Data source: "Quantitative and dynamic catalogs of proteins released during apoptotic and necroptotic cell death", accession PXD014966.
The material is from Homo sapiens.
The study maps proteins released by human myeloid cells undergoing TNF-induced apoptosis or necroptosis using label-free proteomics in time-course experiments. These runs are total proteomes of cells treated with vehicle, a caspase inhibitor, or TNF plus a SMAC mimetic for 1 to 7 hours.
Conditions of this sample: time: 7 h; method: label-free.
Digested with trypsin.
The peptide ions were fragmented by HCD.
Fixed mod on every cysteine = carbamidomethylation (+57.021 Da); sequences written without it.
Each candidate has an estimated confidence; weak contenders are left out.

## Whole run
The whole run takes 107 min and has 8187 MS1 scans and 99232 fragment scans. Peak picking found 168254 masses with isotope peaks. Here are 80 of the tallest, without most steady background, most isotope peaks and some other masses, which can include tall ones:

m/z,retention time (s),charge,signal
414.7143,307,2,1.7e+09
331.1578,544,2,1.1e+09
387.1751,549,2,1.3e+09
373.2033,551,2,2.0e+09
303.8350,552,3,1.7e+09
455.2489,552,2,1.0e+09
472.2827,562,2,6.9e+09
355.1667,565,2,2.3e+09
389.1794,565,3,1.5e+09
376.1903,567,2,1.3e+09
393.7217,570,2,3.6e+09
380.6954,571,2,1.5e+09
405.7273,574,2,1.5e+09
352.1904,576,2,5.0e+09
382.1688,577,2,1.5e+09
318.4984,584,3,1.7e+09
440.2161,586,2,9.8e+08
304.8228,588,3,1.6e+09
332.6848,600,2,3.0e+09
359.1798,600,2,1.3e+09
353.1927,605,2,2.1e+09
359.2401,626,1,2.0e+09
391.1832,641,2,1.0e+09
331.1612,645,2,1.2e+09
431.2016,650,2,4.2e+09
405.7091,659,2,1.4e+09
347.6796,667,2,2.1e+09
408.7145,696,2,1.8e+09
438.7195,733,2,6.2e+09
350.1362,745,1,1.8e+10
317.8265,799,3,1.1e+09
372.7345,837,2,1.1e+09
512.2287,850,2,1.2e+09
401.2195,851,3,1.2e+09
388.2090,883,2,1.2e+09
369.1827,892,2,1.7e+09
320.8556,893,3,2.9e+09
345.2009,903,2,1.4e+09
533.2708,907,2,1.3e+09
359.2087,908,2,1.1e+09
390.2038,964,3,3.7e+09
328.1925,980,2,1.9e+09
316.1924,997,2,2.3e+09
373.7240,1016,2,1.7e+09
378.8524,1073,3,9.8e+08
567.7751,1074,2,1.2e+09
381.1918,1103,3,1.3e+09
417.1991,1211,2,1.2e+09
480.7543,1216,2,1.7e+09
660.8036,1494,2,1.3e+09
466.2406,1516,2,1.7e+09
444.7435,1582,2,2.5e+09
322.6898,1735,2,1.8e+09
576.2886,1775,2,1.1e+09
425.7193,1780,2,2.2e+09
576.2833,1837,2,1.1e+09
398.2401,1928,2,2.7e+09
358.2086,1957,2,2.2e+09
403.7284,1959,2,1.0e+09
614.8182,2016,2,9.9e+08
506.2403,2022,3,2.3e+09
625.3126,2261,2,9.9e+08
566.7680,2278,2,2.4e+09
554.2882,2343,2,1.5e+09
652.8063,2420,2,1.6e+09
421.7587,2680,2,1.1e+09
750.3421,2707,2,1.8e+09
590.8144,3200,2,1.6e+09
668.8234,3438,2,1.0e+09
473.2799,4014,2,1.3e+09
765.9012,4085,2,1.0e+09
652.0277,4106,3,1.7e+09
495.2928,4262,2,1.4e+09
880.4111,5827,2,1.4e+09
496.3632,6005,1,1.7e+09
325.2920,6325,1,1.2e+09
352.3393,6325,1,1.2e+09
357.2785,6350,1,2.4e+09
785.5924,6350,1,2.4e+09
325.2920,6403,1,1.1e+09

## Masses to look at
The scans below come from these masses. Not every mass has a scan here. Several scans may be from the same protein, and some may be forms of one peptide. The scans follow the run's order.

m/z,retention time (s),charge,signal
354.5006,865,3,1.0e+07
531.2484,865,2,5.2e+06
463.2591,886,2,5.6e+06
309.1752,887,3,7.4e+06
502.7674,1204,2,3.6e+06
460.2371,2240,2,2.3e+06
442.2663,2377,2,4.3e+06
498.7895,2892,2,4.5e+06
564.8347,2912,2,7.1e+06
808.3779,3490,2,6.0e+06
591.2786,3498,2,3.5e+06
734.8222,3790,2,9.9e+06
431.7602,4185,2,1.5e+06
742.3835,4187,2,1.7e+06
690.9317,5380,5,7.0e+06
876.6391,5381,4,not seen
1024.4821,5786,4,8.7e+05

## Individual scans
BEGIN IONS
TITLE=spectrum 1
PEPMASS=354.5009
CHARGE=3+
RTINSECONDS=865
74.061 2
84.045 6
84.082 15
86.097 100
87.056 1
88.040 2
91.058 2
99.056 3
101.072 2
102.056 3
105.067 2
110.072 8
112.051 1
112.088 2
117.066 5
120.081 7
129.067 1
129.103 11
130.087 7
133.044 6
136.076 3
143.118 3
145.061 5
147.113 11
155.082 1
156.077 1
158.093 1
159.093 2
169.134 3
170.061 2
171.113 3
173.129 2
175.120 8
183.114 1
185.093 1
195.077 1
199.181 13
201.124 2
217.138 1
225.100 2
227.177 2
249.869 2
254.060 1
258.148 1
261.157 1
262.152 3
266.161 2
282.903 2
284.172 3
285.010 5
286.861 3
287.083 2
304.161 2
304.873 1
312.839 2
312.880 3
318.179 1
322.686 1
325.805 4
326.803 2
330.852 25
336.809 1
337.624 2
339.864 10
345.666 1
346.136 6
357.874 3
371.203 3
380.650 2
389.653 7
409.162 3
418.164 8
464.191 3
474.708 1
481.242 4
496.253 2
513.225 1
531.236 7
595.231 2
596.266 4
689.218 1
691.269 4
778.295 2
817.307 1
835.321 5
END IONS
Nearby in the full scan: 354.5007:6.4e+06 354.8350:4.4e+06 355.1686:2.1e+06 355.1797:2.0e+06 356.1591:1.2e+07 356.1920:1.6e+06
Identified fragments: [(147.113, "y1"), (74.061, "y1^2"), (284.172, "y2"), (371.203, "y3"), (531.236, "y4"), (691.269, "y5"), (346.136, "y5^2"), (778.295, "y6"), (389.653, "y6^2"), (835.321, "y7"), (418.164, "y7^2"), (474.708, "y8^2"), (227.177, "b2"), (129.103, "y1-H2O"), (130.087, "y1-NH3"), (266.161, "y2-H2O"), (513.225, "y4-H2O"), (337.624, "y5-NH3^2"), (380.650, "y6-H2O^2"), (817.307, "y7-H2O"), (409.162, "y7-H2O^2"), (199.181, "a2"), (117.066, "int. GS-CO"), (143.118, "int. LG-CO"), (145.061, "int. GS"), (171.113, "int. LG"), (225.100, "int. SH"), (84.082, "Imm-K-NH3"), (86.097, "Imm-L/I"), (110.072, "Imm-H"), (133.044, "Imm-C(cam)")]
Sequence: LLGSCCSHK
Confidence: secure
Source protein: HIRA-interacting protein 3 (HIRIP3, Q9BW71)

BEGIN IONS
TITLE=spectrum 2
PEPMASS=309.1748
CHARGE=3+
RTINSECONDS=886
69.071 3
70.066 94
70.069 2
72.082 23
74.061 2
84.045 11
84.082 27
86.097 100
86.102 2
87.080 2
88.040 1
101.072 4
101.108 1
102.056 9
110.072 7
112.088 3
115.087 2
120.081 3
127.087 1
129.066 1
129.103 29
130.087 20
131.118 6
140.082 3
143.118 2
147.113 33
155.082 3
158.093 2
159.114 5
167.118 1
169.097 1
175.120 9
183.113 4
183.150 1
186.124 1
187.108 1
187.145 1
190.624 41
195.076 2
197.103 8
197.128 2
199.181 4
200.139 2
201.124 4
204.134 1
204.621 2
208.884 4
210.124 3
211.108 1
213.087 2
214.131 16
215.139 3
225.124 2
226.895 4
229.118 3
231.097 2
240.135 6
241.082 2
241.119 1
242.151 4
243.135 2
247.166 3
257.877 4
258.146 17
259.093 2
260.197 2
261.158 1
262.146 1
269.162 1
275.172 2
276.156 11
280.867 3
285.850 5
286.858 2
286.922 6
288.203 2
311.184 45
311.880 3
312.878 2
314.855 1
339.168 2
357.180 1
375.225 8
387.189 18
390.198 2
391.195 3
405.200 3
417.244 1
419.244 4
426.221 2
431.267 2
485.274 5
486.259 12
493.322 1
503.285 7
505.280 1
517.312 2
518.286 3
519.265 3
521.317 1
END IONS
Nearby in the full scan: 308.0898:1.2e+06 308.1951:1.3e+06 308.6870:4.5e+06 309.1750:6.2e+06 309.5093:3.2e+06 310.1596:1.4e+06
Identified fragments: [(147.113, "y1"), (74.061, "y1^2"), (276.156, "y2"), (405.200, "y3"), (518.286, "y4"), (214.131, "b2"), (311.184, "b3"), (204.621, "b4^2"), (521.317, "b5"), (261.158, "b5^2"), (390.198, "b7^2"), (129.103, "y1-H2O"), (130.087, "y1-NH3"), (258.146, "y2-H2O"), (387.189, "y3-H2O"), (197.103, "b2-NH3"), (493.322, "a5"), (215.139, "int. LE-CO"), (225.124, "int. LE-H2O"), (231.097, "int. EE-CO"), (241.082, "int. EE-H2O"), (243.135, "int. LE"), (259.093, "int. EE"), (70.066, "Imm-P"), (84.045, "Imm-E-H2O"), (84.082, "Imm-K-NH3"), (86.097, "Imm-L/I"), (101.108, "Imm-K"), (102.056, "Imm-E"), (112.088, "Imm-R-NH3")]
Sequence: GRPPLEEK
Confidence: secure
Source protein: Pleckstrin homology domain-containing family A member 2 (PLEKHA2, Q9HB19)

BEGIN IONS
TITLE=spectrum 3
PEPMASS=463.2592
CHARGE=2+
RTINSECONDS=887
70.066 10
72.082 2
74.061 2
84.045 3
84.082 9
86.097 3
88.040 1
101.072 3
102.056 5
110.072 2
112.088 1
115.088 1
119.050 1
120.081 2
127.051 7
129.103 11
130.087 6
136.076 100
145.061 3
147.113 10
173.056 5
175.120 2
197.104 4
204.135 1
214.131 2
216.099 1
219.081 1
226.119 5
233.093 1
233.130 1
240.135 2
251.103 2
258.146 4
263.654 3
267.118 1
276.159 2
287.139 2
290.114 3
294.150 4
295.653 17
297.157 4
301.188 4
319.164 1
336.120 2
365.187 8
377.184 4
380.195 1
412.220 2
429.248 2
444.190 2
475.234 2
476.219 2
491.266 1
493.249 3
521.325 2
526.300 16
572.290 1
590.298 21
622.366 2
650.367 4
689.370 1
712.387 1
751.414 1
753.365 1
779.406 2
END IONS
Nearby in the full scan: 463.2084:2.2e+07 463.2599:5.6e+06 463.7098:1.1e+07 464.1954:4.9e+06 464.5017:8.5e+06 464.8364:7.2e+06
Same neutral mass as scan 2, in a different charge state and at about the same time. Recurring here: that scan's b2, b5, y1 and y2.
Identified fragments: [(147.113, "y1"), (276.159, "y2"), (712.387, "y6"), (214.131, "b2"), (521.325, "b5"), (650.367, "b6"), (779.406, "b7"), (129.103, "y1-H2O"), (130.087, "y1-NH3"), (258.146, "y2-H2O"), (197.104, "b2-NH3"), (751.414, "a7"), (70.066, "Imm-P"), (84.045, "Imm-E-H2O"), (84.082, "Imm-K-NH3"), (86.097, "Imm-L/I"), (102.056, "Imm-E"), (112.088, "Imm-R-NH3")]
Sequence: GRPPLEEK
Confidence: probable
Source protein: Pleckstrin homology domain-containing family A member 2 (PLEKHA2, Q9HB19)
Probable co-eluting peptide: GDYPQAM[Oxidation]K [z=2] - b2 173.056, y2 294.150, b3 336.120, y3 365.187, y4 493.249, y5 590.298, y6 753.365

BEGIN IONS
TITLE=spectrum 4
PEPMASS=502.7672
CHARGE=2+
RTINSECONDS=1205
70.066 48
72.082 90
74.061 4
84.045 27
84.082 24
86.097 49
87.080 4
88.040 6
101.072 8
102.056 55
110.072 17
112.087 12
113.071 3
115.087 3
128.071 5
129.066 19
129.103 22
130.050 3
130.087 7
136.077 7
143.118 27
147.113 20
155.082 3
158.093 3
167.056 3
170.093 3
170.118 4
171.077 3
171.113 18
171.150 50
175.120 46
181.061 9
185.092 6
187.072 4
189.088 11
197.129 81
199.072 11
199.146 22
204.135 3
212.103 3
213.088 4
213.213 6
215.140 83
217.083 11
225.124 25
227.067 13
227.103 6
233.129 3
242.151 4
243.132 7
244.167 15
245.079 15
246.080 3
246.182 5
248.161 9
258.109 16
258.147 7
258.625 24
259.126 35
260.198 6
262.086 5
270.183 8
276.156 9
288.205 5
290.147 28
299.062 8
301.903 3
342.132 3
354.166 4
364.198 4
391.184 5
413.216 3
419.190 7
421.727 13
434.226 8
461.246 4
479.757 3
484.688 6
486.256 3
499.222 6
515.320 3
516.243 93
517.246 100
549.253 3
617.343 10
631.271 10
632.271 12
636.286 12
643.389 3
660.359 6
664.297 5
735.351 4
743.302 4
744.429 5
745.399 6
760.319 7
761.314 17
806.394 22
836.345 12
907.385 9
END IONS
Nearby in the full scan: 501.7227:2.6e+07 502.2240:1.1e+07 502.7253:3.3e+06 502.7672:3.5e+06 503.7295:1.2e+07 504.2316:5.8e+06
Identified fragments: [(147.113, "y1"), (248.161, "y2"), (434.226, "y4"), (549.253, "y5"), (636.286, "y6"), (735.351, "y7"), (806.394, "y8"), (199.146, "b2"), (270.183, "b3"), (129.103, "y1-H2O"), (130.087, "y1-NH3"), (171.150, "a2"), (72.082, "Imm-V"), (74.061, "Imm-T"), (84.045, "Imm-E-H2O"), (84.082, "Imm-K-NH3"), (88.040, "Imm-D"), (102.056, "Imm-E")]
Sequence: VVAVSDGETK
Confidence: secure
Source protein: 5'-3' exoribonuclease 1 (XRN1, Q8IZH2)
Probable co-eluting peptide: EIEDPEDR [z=2] - y1 175.120, y2 290.147, y3 419.190, y4 516.243, y5 631.271, y6 760.319

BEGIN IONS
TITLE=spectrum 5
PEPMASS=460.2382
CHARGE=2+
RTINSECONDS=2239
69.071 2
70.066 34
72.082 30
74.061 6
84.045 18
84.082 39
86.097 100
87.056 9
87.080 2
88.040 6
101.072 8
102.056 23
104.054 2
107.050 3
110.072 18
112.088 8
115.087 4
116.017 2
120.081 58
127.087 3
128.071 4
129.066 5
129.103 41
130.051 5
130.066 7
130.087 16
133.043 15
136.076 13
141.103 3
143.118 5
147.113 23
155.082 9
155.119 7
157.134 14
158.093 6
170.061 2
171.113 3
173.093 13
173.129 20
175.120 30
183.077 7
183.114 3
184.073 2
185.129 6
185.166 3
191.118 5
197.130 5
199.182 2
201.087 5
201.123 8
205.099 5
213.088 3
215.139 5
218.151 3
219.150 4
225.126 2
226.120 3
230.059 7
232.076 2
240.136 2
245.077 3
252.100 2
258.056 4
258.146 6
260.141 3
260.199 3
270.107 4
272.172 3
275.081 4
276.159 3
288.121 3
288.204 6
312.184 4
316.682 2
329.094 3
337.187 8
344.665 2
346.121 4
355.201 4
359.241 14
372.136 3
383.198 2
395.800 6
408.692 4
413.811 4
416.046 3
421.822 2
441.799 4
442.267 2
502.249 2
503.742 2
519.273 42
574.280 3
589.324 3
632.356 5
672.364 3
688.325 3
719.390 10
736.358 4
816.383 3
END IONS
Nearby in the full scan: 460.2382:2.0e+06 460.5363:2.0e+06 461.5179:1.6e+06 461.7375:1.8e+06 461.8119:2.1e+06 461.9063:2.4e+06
Identified fragments: [(175.120, "y1"), (288.204, "y2"), (359.241, "y3"), (519.273, "y4"), (260.141, "y4^2"), (632.356, "y5"), (316.682, "y5^2"), (719.390, "y6"), (201.087, "b2"), (288.121, "b3"), (158.093, "y1-NH3"), (502.249, "y4-NH3"), (183.077, "b2-H2O"), (270.107, "b3-H2O"), (383.198, "b4-H2O"), (102.056, "a1"), (173.093, "a2"), (84.045, "Imm-E-H2O"), (86.097, "Imm-L/I"), (112.088, "Imm-R-NH3"), (133.043, "Imm-C(cam)")]
Sequence: EASICALR
Confidence: secure
Source protein: Nuclear valosin-containing protein-like (NVL, O15381)

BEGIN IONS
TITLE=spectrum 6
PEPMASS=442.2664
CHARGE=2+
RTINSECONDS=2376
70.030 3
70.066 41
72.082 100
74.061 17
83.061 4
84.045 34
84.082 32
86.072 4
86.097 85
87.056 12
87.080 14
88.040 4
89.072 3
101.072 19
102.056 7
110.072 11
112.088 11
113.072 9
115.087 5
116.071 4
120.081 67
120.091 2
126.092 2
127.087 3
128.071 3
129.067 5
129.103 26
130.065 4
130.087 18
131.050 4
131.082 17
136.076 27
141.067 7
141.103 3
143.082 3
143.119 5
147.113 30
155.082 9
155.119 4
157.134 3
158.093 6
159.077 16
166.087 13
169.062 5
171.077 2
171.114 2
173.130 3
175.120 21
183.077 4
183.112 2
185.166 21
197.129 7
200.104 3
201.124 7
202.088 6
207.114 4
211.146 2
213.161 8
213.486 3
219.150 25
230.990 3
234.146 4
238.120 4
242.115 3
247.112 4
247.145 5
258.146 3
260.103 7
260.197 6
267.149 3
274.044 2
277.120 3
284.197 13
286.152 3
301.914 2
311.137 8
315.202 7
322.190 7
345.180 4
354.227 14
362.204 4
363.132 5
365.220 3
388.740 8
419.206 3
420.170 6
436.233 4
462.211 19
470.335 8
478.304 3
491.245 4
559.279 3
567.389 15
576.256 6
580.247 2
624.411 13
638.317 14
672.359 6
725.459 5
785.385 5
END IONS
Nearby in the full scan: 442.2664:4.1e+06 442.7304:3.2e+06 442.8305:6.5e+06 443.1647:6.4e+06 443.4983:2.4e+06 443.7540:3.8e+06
Identified fragments: [(147.113, "y1"), (260.197, "y2"), (470.335, "y4"), (567.389, "y5"), (284.197, "y5^2"), (624.411, "y6"), (725.459, "y7"), (159.077, "b2"), (129.103, "y1-H2O"), (130.087, "y1-NH3"), (354.227, "y7-H2O^2"), (141.067, "b2-H2O"), (242.115, "b3-H2O"), (131.082, "a2"), (365.220, "int. GPPL"), (70.066, "Imm-P"), (74.061, "Imm-T"), (84.082, "Imm-K-NH3"), (86.097, "Imm-L/I")]
Sequence: ASTGPPLIK
Confidence: secure
Source protein: Pleckstrin homology domain-containing family A member 2 (PLEKHA2, Q9HB19)
Probable co-eluting peptide: VFFEQSK [z=2] - y2 234.146, b2 247.145, y3 362.204, y4 491.245, y5 638.317, y6 785.385

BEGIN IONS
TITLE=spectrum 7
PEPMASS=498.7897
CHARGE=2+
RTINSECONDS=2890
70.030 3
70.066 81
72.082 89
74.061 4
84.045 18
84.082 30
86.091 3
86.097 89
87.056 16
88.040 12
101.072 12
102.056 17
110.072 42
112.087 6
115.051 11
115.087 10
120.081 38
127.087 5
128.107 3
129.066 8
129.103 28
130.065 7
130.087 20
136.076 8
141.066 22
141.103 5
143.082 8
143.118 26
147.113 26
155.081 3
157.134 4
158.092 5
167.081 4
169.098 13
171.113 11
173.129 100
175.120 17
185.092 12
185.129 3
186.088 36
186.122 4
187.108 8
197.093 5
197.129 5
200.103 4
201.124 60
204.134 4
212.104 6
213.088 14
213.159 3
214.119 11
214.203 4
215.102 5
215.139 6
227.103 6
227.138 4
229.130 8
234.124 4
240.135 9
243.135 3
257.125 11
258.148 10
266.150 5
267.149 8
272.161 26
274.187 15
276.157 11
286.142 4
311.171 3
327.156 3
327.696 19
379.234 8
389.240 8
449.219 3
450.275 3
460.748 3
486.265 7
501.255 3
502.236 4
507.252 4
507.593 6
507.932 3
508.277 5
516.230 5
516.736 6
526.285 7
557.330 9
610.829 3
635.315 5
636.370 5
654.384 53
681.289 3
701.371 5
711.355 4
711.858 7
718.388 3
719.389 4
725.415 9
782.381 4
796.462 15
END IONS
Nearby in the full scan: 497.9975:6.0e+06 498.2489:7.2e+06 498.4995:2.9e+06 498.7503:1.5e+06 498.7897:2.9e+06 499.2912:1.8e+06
Identified fragments: [(147.113, "y1"), (276.157, "y2"), (389.240, "y3"), (557.330, "y5"), (654.384, "y6"), (327.696, "y6^2"), (725.415, "y7"), (796.462, "y8"), (201.124, "b2"), (272.161, "b3"), (129.103, "y1-H2O"), (130.087, "y1-NH3"), (258.148, "y2-H2O"), (636.370, "y6-H2O"), (173.129, "a2"), (115.087, "int. AA-CO"), (141.103, "int. AP-CO"), (143.082, "int. AA"), (157.134, "int. LA-CO"), (169.098, "int. AP"), (185.129, "int. LA"), (215.139, "int. LE-CO"), (240.135, "int. AAP"), (243.135, "int. LE"), (266.150, "int. APP"), (379.234, "int. PPAL"), (508.277, "int. PPALE"), (70.066, "Imm-P"), (84.045, "Imm-E-H2O"), (84.082, "Imm-K-NH3"), (86.097, "Imm-L/I"), (102.056, "Imm-E")]
Sequence: SLAAPPALEK
Confidence: secure
Source protein: Pleckstrin homology domain-containing family A member 2 (PLEKHA2, Q9HB19)

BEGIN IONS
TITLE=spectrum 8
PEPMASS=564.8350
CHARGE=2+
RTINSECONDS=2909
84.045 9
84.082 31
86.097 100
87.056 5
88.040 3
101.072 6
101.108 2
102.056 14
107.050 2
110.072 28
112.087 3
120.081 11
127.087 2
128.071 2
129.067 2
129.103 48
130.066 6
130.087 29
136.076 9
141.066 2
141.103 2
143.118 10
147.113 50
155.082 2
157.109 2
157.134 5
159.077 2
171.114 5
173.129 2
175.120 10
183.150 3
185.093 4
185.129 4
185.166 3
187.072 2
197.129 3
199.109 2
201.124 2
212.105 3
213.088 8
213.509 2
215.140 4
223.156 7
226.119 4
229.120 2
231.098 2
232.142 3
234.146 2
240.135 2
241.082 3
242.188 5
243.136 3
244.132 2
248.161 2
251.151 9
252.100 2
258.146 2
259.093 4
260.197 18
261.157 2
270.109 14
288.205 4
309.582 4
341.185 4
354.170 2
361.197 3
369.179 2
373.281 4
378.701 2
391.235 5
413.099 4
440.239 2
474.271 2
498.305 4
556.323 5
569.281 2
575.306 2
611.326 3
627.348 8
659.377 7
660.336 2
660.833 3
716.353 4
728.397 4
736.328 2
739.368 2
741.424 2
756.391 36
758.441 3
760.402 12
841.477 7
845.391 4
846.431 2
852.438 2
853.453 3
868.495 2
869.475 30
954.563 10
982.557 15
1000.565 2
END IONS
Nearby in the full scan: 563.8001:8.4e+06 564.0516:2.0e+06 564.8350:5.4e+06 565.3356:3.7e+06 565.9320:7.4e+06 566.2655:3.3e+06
Identified fragments: [(147.113, "y1"), (260.197, "y2"), (373.281, "y3"), (498.305, "b4"), (627.348, "b5"), (756.391, "b6"), (378.701, "b6^2"), (869.475, "b7"), (982.557, "b8"), (129.103, "y1-H2O"), (130.087, "y1-NH3"), (242.188, "y2-H2O"), (841.477, "y7-H2O"), (739.368, "b6-NH3"), (728.397, "a6"), (954.563, "a8"), (556.323, "precursor-NH3^2"), (201.124, "int. VE-CO"), (215.140, "int. EL-CO"), (229.120, "int. VE"), (231.098, "int. EE-CO"), (241.082, "int. EE-H2O"), (243.136, "int. EL"), (259.093, "int. EE"), (84.045, "Imm-E-H2O"), (84.082, "Imm-K-NH3"), (86.097, "Imm-L/I"), (101.108, "Imm-K"), (102.056, "Imm-E"), (112.087, "Imm-R-NH3")]
Sequence: RLVEEELLK
Confidence: secure
Source protein: HIRA-interacting protein 3 (HIRIP3, Q9BW71)
Probable co-eluting peptide: KGEGYSNPNEGATVEIHLEGR [z=4] - y1 175.120, y2 232.142, y4 474.271, y5 611.326, b7 736.328, y7 853.453

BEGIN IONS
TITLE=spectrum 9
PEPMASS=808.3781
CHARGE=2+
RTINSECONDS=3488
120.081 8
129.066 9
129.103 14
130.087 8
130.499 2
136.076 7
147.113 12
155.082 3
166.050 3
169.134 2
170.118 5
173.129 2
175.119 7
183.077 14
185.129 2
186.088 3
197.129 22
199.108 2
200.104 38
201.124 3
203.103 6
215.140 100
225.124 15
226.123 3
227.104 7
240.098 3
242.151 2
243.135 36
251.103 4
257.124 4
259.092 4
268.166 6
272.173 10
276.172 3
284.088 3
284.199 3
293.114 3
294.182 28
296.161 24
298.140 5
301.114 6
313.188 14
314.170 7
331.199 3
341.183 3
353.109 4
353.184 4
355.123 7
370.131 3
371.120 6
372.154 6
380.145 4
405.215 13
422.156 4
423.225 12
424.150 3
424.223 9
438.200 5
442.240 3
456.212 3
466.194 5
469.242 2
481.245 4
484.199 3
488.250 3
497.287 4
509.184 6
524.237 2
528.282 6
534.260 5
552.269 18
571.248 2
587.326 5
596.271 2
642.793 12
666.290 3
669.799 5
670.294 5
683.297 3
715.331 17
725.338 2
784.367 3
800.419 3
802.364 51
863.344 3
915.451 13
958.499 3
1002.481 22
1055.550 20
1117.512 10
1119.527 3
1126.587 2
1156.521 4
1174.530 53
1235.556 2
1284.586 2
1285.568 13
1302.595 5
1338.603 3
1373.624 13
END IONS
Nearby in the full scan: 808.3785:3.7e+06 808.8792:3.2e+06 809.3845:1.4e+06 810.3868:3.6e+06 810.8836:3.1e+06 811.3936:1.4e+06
Identified fragments: [(147.113, "y1"), (294.182, "y2"), (423.225, "y3"), (552.269, "y4"), (715.331, "y5"), (802.364, "y6"), (915.451, "y7"), (1002.481, "y8"), (1117.512, "y9"), (1174.530, "y10"), (1302.595, "y11"), (1373.624, "y12"), (243.135, "b2"), (314.170, "b3"), (129.103, "y1-H2O"), (130.087, "y1-NH3"), (276.172, "y2-H2O"), (405.215, "y3-H2O"), (534.260, "y4-H2O"), (1156.521, "y10-H2O"), (1284.586, "y11-H2O"), (1285.568, "y11-NH3"), (642.793, "y11-H2O^2"), (225.124, "b2-H2O"), (296.161, "b3-H2O"), (424.223, "b4-H2O"), (481.245, "b5-H2O"), (596.271, "b6-H2O"), (683.297, "b7-H2O"), (215.140, "a2"), (173.129, "int. SI-CO"), (185.129, "int. IA"), (186.088, "int. QG"), (200.104, "int. AQ"), (201.124, "int. SI"), (251.103, "int. SY"), (257.124, "int. AQG"), (259.092, "int. EE"), (293.114, "int. YE"), (301.114, "int. QGD"), (313.188, "int. IAQ"), (372.154, "int. AQGD"), (380.145, "int. SYE"), (422.156, "int. YEE"), (120.081, "Imm-F"), (136.076, "Imm-Y")]
Sequence: EIAQGDSISYEEFK
Confidence: secure
Source protein: Lysophosphatidylcholine acyltransferase 2 (LPCAT2, Q7L5N7)

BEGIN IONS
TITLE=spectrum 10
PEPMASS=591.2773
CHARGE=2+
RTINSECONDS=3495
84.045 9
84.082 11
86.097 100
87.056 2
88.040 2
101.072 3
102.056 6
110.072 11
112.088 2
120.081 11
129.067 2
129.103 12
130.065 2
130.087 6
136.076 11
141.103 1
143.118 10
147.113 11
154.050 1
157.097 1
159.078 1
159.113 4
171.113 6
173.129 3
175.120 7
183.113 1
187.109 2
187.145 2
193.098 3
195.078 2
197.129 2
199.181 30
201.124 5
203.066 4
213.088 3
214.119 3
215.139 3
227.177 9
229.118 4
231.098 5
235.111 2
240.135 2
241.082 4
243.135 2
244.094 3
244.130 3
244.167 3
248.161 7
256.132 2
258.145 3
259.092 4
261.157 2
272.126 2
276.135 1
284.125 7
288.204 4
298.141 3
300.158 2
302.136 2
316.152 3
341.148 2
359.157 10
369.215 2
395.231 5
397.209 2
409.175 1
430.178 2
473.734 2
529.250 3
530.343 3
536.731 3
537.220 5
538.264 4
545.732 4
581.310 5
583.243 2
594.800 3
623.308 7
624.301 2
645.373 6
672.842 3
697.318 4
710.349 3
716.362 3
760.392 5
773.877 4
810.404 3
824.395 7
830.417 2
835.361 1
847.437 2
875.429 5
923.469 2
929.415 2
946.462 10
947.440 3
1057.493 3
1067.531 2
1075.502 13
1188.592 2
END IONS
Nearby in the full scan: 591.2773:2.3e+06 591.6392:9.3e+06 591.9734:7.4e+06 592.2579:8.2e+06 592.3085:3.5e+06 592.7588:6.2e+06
Identified fragments: [(147.113, "y1"), (248.161, "y2"), (395.231, "y3"), (581.310, "y4"), (710.349, "y5"), (824.395, "y6"), (923.469, "y7"), (259.092, "b2"), (129.103, "y1-H2O"), (130.087, "y1-NH3"), (241.082, "b2-H2O"), (583.243, "b5-H2O"), (102.056, "a1"), (231.098, "a2"), (84.045, "Imm-E-H2O"), (84.082, "Imm-K-NH3"), (87.056, "Imm-N"), (120.081, "Imm-F")]
Sequence: EEVNEWFTK
Confidence: probable
Source protein: mRNA turnover protein 4 homolog (MRTO4, Q9UKD2)

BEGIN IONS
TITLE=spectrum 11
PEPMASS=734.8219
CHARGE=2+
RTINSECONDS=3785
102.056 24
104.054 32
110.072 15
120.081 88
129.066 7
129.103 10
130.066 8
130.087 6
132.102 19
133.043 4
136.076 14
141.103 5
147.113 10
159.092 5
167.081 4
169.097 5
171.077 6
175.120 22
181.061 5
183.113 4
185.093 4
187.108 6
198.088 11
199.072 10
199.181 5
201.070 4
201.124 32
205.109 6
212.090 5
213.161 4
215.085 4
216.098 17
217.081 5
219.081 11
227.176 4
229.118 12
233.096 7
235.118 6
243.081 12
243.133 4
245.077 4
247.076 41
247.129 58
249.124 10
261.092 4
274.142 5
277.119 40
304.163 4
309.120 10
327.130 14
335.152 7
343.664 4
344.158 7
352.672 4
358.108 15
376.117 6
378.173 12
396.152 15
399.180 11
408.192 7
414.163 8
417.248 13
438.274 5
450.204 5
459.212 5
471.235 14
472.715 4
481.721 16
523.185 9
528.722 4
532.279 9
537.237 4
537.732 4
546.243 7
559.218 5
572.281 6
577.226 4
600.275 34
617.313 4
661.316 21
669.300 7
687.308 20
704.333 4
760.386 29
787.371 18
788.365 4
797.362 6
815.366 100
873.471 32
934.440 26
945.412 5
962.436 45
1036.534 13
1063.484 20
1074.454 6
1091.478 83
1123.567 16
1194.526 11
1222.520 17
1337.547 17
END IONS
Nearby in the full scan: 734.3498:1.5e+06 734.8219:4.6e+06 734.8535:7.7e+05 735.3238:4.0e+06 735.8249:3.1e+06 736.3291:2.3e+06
Identified fragments: [(132.102, "y1"), (247.129, "y2"), (378.173, "y3"), (471.235, "b5"), (600.275, "b6"), (687.308, "b7"), (344.158, "b7^2"), (815.366, "b8"), (408.192, "b8^2"), (962.436, "b9"), (481.721, "b9^2"), (1091.478, "b10"), (546.243, "b10^2"), (1222.520, "b11"), (1337.547, "b12"), (229.118, "y2-H2O"), (669.300, "b7-H2O"), (335.152, "b7-H2O^2"), (797.362, "b8-H2O"), (399.180, "b8-H2O^2"), (945.412, "b9-NH3"), (472.715, "b9-H2O^2"), (1074.454, "b10-NH3"), (537.237, "b10-H2O^2"), (537.732, "b10-NH3^2"), (572.281, "a6"), (787.371, "a8"), (934.440, "a9"), (1063.484, "a10"), (1194.526, "a11"), (129.066, "int. AG"), (198.088, "int. SQ-H2O"), (216.098, "int. SQ"), (219.081, "int. MD-CO"), (233.096, "int. EM-CO"), (243.081, "int. EM-H2O"), (247.076, "int. MD"), (249.124, "int. FE-CO"), (261.092, "int. EM"), (277.119, "int. FE"), (358.108, "int. EMD-H2O"), (376.117, "int. EMD"), (523.185, "int. FEMD"), (102.056, "Imm-E"), (104.054, "Imm-M"), (120.081, "Imm-F")]
Sequence: RAGGEESQFEMDI
Confidence: secure
Source protein: Eukaryotic translation initiation factor 4E-binding protein 1 (EIF4EBP1, Q13541)
Probable co-eluting peptide: ESQSYLVEDLER [z=2] - y1 175.120, b2 217.081, y2 304.163, y3 417.248, y5 661.316, y6 760.386, y7 873.471, y8 1036.534, y9 1123.567

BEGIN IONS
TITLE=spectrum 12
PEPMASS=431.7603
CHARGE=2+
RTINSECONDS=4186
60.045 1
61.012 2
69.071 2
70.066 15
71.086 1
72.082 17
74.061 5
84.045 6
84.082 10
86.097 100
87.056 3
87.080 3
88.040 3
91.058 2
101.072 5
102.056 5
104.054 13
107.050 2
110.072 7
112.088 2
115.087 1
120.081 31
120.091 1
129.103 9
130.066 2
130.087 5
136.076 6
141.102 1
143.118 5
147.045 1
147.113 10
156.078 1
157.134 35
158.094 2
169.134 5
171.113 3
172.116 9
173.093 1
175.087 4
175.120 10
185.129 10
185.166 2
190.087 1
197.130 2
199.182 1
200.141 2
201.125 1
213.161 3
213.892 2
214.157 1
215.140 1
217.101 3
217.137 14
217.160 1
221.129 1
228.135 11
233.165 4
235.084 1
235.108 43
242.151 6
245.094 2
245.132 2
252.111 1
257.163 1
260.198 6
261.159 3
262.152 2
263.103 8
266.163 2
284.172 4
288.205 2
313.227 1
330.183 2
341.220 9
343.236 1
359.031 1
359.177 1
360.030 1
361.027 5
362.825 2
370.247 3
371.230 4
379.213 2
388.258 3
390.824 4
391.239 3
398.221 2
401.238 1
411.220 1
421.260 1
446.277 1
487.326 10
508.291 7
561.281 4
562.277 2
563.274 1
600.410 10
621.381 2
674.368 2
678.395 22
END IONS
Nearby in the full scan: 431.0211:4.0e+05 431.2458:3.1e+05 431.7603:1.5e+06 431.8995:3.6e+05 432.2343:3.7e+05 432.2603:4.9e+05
Identified fragments: [(175.120, "y1"), (421.260, "y3"), (508.291, "y4"), (678.395, "y6"), (185.129, "b2"), (242.151, "b3"), (158.094, "y1-NH3"), (257.163, "y2-NH3"), (157.134, "a2"), (214.157, "a3"), (143.118, "int. LG-CO"), (171.113, "int. LG"), (201.125, "int. LS"), (235.108, "int. SF"), (371.230, "int. LGLS"), (60.045, "Imm-S"), (72.082, "Imm-V"), (86.097, "Imm-L/I"), (112.088, "Imm-R-NH3"), (120.081, "Imm-F")]
Sequence: ALGLSFVR
Confidence: probable
Source protein: 2-(3-amino-3-carboxypropyl)histidine synthase subunit 1 (DPH1, Q9BZG8)

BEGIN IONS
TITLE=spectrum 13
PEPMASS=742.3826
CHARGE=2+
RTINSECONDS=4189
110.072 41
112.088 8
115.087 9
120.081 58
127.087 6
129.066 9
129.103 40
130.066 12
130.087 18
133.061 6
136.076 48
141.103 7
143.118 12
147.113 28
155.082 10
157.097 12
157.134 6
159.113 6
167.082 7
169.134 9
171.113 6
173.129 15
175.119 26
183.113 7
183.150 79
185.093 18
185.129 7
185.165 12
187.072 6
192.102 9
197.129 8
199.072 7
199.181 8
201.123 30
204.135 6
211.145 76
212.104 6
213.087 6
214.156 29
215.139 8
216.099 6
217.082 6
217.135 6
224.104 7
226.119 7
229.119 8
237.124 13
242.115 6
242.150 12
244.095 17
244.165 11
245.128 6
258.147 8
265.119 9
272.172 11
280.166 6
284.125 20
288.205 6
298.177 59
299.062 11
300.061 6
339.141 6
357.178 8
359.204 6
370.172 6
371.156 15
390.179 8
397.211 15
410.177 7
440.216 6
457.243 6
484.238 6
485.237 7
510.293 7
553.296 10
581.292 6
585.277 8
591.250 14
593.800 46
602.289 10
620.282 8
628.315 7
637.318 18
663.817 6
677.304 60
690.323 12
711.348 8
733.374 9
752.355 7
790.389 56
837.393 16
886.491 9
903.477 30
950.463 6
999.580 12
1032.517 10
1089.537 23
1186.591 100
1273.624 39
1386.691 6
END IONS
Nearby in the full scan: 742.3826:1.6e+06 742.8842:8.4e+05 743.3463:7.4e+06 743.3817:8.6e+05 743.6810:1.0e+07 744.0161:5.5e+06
Identified fragments: [(175.119, "y1"), (272.172, "y2"), (359.204, "y3"), (620.282, "y5"), (677.304, "y6"), (790.389, "y7"), (903.477, "y8"), (1032.517, "y9"), (1089.537, "y10"), (1186.591, "y11"), (593.800, "y11^2"), (1273.624, "y12"), (637.318, "y12^2"), (211.145, "b2"), (298.177, "b3"), (581.292, "b6"), (628.315, "y12-H2O^2"), (280.166, "b3-H2O"), (183.150, "a2"), (553.296, "a6"), (733.374, "precursor-H2O^2"), (127.087, "int. PG-CO"), (143.118, "int. LG-CO"), (155.082, "int. PG"), (157.097, "int. SP-CO"), (167.082, "int. SP-H2O"), (171.113, "int. LG"), (173.129, "int. LS-CO"), (183.113, "int. LS-H2O"), (185.093, "int. SP"), (187.072, "int. GE"), (201.123, "int. LS"), (224.104, "int. SPG-H2O"), (242.115, "int. SPG"), (284.125, "int. PGE"), (371.156, "int. SPGE"), (397.211, "int. PGEI"), (510.293, "int. PGEIL"), (112.088, "Imm-R-NH3")]
Sequence: PLSPGEILGCTSPR
Confidence: secure
Source protein: 2-(3-amino-3-carboxypropyl)histidine synthase subunit 1 (DPH1, Q9BZG8)

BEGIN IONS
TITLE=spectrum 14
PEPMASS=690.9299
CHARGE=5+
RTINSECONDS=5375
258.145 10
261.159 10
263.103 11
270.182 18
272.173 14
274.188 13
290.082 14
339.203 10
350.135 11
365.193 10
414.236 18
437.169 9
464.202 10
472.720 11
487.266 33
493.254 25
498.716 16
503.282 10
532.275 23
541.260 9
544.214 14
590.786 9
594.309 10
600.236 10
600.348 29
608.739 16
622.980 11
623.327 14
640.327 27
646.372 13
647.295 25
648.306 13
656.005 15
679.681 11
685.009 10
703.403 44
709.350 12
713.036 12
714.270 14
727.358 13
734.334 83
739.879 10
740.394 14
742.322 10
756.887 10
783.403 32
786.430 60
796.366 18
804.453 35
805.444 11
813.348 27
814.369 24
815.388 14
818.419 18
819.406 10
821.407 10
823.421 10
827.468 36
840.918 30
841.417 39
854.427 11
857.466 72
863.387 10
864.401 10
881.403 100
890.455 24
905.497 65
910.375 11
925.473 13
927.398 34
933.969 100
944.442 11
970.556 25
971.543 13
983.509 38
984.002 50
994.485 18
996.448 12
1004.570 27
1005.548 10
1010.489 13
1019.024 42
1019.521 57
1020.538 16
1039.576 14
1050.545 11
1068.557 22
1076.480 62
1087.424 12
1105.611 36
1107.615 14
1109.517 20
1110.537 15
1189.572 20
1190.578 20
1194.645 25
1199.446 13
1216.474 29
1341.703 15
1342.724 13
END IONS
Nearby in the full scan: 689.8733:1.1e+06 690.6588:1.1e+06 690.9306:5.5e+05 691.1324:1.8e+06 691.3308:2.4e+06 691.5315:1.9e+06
Identified fragments: [(272.173, "y2"), (487.266, "y4"), (600.348, "y5"), (786.430, "y6"), (857.466, "y7"), (970.556, "y8"), (1107.615, "y9"), (1194.645, "y10"), (1341.703, "y11"), (739.879, "y12^2"), (783.403, "y13^2"), (840.918, "y14^2"), (890.455, "y15^2"), (933.969, "y16^2"), (622.980, "y16^3"), (983.509, "y17^2"), (656.005, "y17^3"), (1019.024, "y18^2"), (679.681, "y18^3"), (1068.557, "y19^2"), (813.348, "b7"), (927.398, "b8"), (464.202, "b8^2"), (1087.424, "b9"), (544.214, "b9^2"), (1216.474, "b10"), (608.739, "b10^2"), (910.375, "b8-NH3"), (1199.446, "b10-NH3"), (600.236, "b10-NH3^2"), (734.334, "b13-H2O^2"), (258.145, "int. AVS"), (270.182, "int. VVA"), (290.082, "int. CE"), (841.417, "y14^2 isotope"), (984.002, "y17^2 isotope"), (1019.521, "y18^2 isotope")]
Sequence: ANEFHDVNCEVVAVSVDSHFSHLAWINTPR
Confidence: secure
Source protein: Thioredoxin-dependent peroxide reductase, mitochondrial (PRDX3, P30048)
Probable co-eluting peptide: HNIQFSSFDIFSDEEVR [z=3] - y2 274.188, b3 365.193, b4 493.254, y4 532.275, b5 640.327, b6 727.358, y7 881.403, y8 994.485, b9 1076.480, y9 1109.517, b10 1189.572

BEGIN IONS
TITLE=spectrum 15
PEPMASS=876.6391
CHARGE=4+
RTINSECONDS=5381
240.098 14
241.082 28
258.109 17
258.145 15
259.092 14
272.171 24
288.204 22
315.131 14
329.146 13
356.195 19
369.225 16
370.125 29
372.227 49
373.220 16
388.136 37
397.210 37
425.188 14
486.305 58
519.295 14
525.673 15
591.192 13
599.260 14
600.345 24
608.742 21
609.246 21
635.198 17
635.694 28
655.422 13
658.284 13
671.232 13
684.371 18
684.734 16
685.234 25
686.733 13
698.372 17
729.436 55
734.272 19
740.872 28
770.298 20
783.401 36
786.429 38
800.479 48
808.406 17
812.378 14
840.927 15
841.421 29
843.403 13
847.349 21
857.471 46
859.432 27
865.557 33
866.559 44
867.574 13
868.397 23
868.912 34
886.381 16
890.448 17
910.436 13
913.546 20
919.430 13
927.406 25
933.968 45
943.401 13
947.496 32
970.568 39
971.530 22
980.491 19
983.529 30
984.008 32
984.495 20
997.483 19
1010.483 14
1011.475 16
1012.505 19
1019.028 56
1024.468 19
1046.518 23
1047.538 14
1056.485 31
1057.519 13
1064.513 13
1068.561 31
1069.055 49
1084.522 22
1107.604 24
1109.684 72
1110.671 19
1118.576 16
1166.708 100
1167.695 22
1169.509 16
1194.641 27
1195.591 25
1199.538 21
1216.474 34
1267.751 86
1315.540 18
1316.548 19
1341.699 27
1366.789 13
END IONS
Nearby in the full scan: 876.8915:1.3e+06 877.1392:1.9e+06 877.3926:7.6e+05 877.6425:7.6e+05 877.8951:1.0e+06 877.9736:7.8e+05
Compared with scan 14, this peptide measures about 52.91 Da heavier. The peaks in common include scan 14's y10, y11, y13^2, y14^2, y15^2, y16^2, y18^2 and y19^2. Moved by the same mass, divided by the ion's charge: that scan's b10^2 to 635.198.
Identified fragments: [(272.171, "y2"), (373.220, "y3"), (600.345, "y5"), (786.429, "y6"), (857.471, "y7"), (1107.604, "y9"), (1194.641, "y10"), (1341.699, "y11"), (783.401, "y13^2"), (840.927, "y14^2"), (890.448, "y15^2"), (933.968, "y16^2"), (1019.028, "y18^2"), (1068.561, "y19^2"), (315.131, "b3"), (599.260, "b5"), (927.406, "b8"), (635.198, "b10^2"), (684.734, "b11^2"), (734.272, "b12^2"), (356.195, "y3-NH3"), (1315.540, "b23-NH3^2"), (258.145, "int. AVS"), (329.146, "int. DVN"), (685.234, "b11^2 isotope"), (1069.055, "y19^2 isotope")]
Sequence: ANEFHDVNCEVVAVSVDSHFSHLAWINTPR, carrying an iron(III) ion in place of three protons (+52.911 Da) at an undetermined site
Confidence: probable
Source protein: Thioredoxin-dependent peroxide reductase, mitochondrial (PRDX3, P30048)

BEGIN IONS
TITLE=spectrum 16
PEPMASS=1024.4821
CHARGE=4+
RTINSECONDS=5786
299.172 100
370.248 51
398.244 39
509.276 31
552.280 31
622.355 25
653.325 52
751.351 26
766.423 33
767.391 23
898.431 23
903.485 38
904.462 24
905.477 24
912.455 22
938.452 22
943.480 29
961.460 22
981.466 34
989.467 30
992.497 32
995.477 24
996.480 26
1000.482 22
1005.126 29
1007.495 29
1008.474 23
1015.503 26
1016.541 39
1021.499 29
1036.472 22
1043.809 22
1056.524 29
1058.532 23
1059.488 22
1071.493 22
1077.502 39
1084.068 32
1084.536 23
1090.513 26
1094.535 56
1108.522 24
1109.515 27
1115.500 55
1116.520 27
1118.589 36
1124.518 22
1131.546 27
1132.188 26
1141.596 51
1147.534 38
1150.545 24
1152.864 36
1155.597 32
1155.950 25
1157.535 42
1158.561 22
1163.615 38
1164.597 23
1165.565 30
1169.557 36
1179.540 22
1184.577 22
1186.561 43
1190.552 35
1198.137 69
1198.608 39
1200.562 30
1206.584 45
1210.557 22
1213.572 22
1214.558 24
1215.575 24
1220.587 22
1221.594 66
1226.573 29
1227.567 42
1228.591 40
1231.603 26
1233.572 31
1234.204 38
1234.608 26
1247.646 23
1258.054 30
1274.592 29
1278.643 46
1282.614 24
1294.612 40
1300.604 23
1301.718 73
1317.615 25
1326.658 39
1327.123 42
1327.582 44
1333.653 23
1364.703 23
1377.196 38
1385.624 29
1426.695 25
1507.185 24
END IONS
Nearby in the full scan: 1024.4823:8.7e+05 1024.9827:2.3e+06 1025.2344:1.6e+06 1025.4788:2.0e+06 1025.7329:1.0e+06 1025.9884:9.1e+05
Identified fragments: [(552.280, "y6"), (653.325, "y7"), (766.423, "y8"), (903.485, "y9"), (1016.541, "y10"), (1163.615, "y11"), (1278.643, "y12"), (1036.472, "y18^2"), (1214.558, "y22^2"), (1258.054, "y23^2"), (1152.864, "y32^3"), (1190.552, "y33^3"), (299.172, "b3"), (398.244, "b4"), (509.276, "b5-NH3"), (622.355, "b6-NH3"), (1326.658, "b13-H2O"), (1426.695, "b14-NH3"), (370.248, "a4")]
Sequence: LANVQLLDTDGGFVHSDGAISCHDM[Oxidation]FDFLHLTGGGYAK
Confidence: probable
Source protein: Platelet-activating factor acetylhydrolase IB subunit alpha2 (PAFAH1B2, P68402)

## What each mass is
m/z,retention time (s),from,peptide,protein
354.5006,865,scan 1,LLGSCCSHK,HIRIP3
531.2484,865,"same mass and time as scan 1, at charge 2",LLGSCCSHK,HIRIP3
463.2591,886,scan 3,GRPPLEEK,PLEKHA2
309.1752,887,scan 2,GRPPLEEK,PLEKHA2
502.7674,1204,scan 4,VVAVSDGETK,XRN1
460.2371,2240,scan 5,EASICALR,NVL
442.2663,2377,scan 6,ASTGPPLIK,PLEKHA2
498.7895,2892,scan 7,SLAAPPALEK,PLEKHA2
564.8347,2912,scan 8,RLVEEELLK,HIRIP3
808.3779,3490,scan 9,EIAQGDSISYEEFK,LPCAT2
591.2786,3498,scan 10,EEVNEWFTK,MRTO4
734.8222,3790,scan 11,RAGGEESQFEMDI,EIF4EBP1
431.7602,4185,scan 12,ALGLSFVR,DPH1
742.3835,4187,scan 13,PLSPGEILGCTSPR,DPH1
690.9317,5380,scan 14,ANEFHDVNCEVVAVSVDSHFSHLAWINTPR,PRDX3
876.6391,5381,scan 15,ANEFHDVNCEVVAVSVDSHFSHLAWINTPR + an iron(III) ion in place of three protons (+52.911 Da) (site open),PRDX3
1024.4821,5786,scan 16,LANVQLLDTDGGFVHSDGAISCHDM[Oxidation]FDFLHLTGGGYAK,PAFAH1B2

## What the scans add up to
- Scans 1 and 8: 2 peptides of HIRA-interacting protein 3 (HIRIP3, Q9BW71). These scans cover residues 52-60 and 445-453 of its 556 residues.
- Scans 2, 3, 6 and 7: 3 peptides of Pleckstrin homology domain-containing family A member 2 (PLEKHA2, Q9HB19). These scans cover residues 131-140, 193-201 and 334-341 of its 425 residues.
- Scans 12 and 13: 2 peptides of 2-(3-amino-3-carboxypropyl)histidine synthase subunit 1 (DPH1, Q9BZG8). These scans cover residues 205-218 and 310-317 of its 438 residues.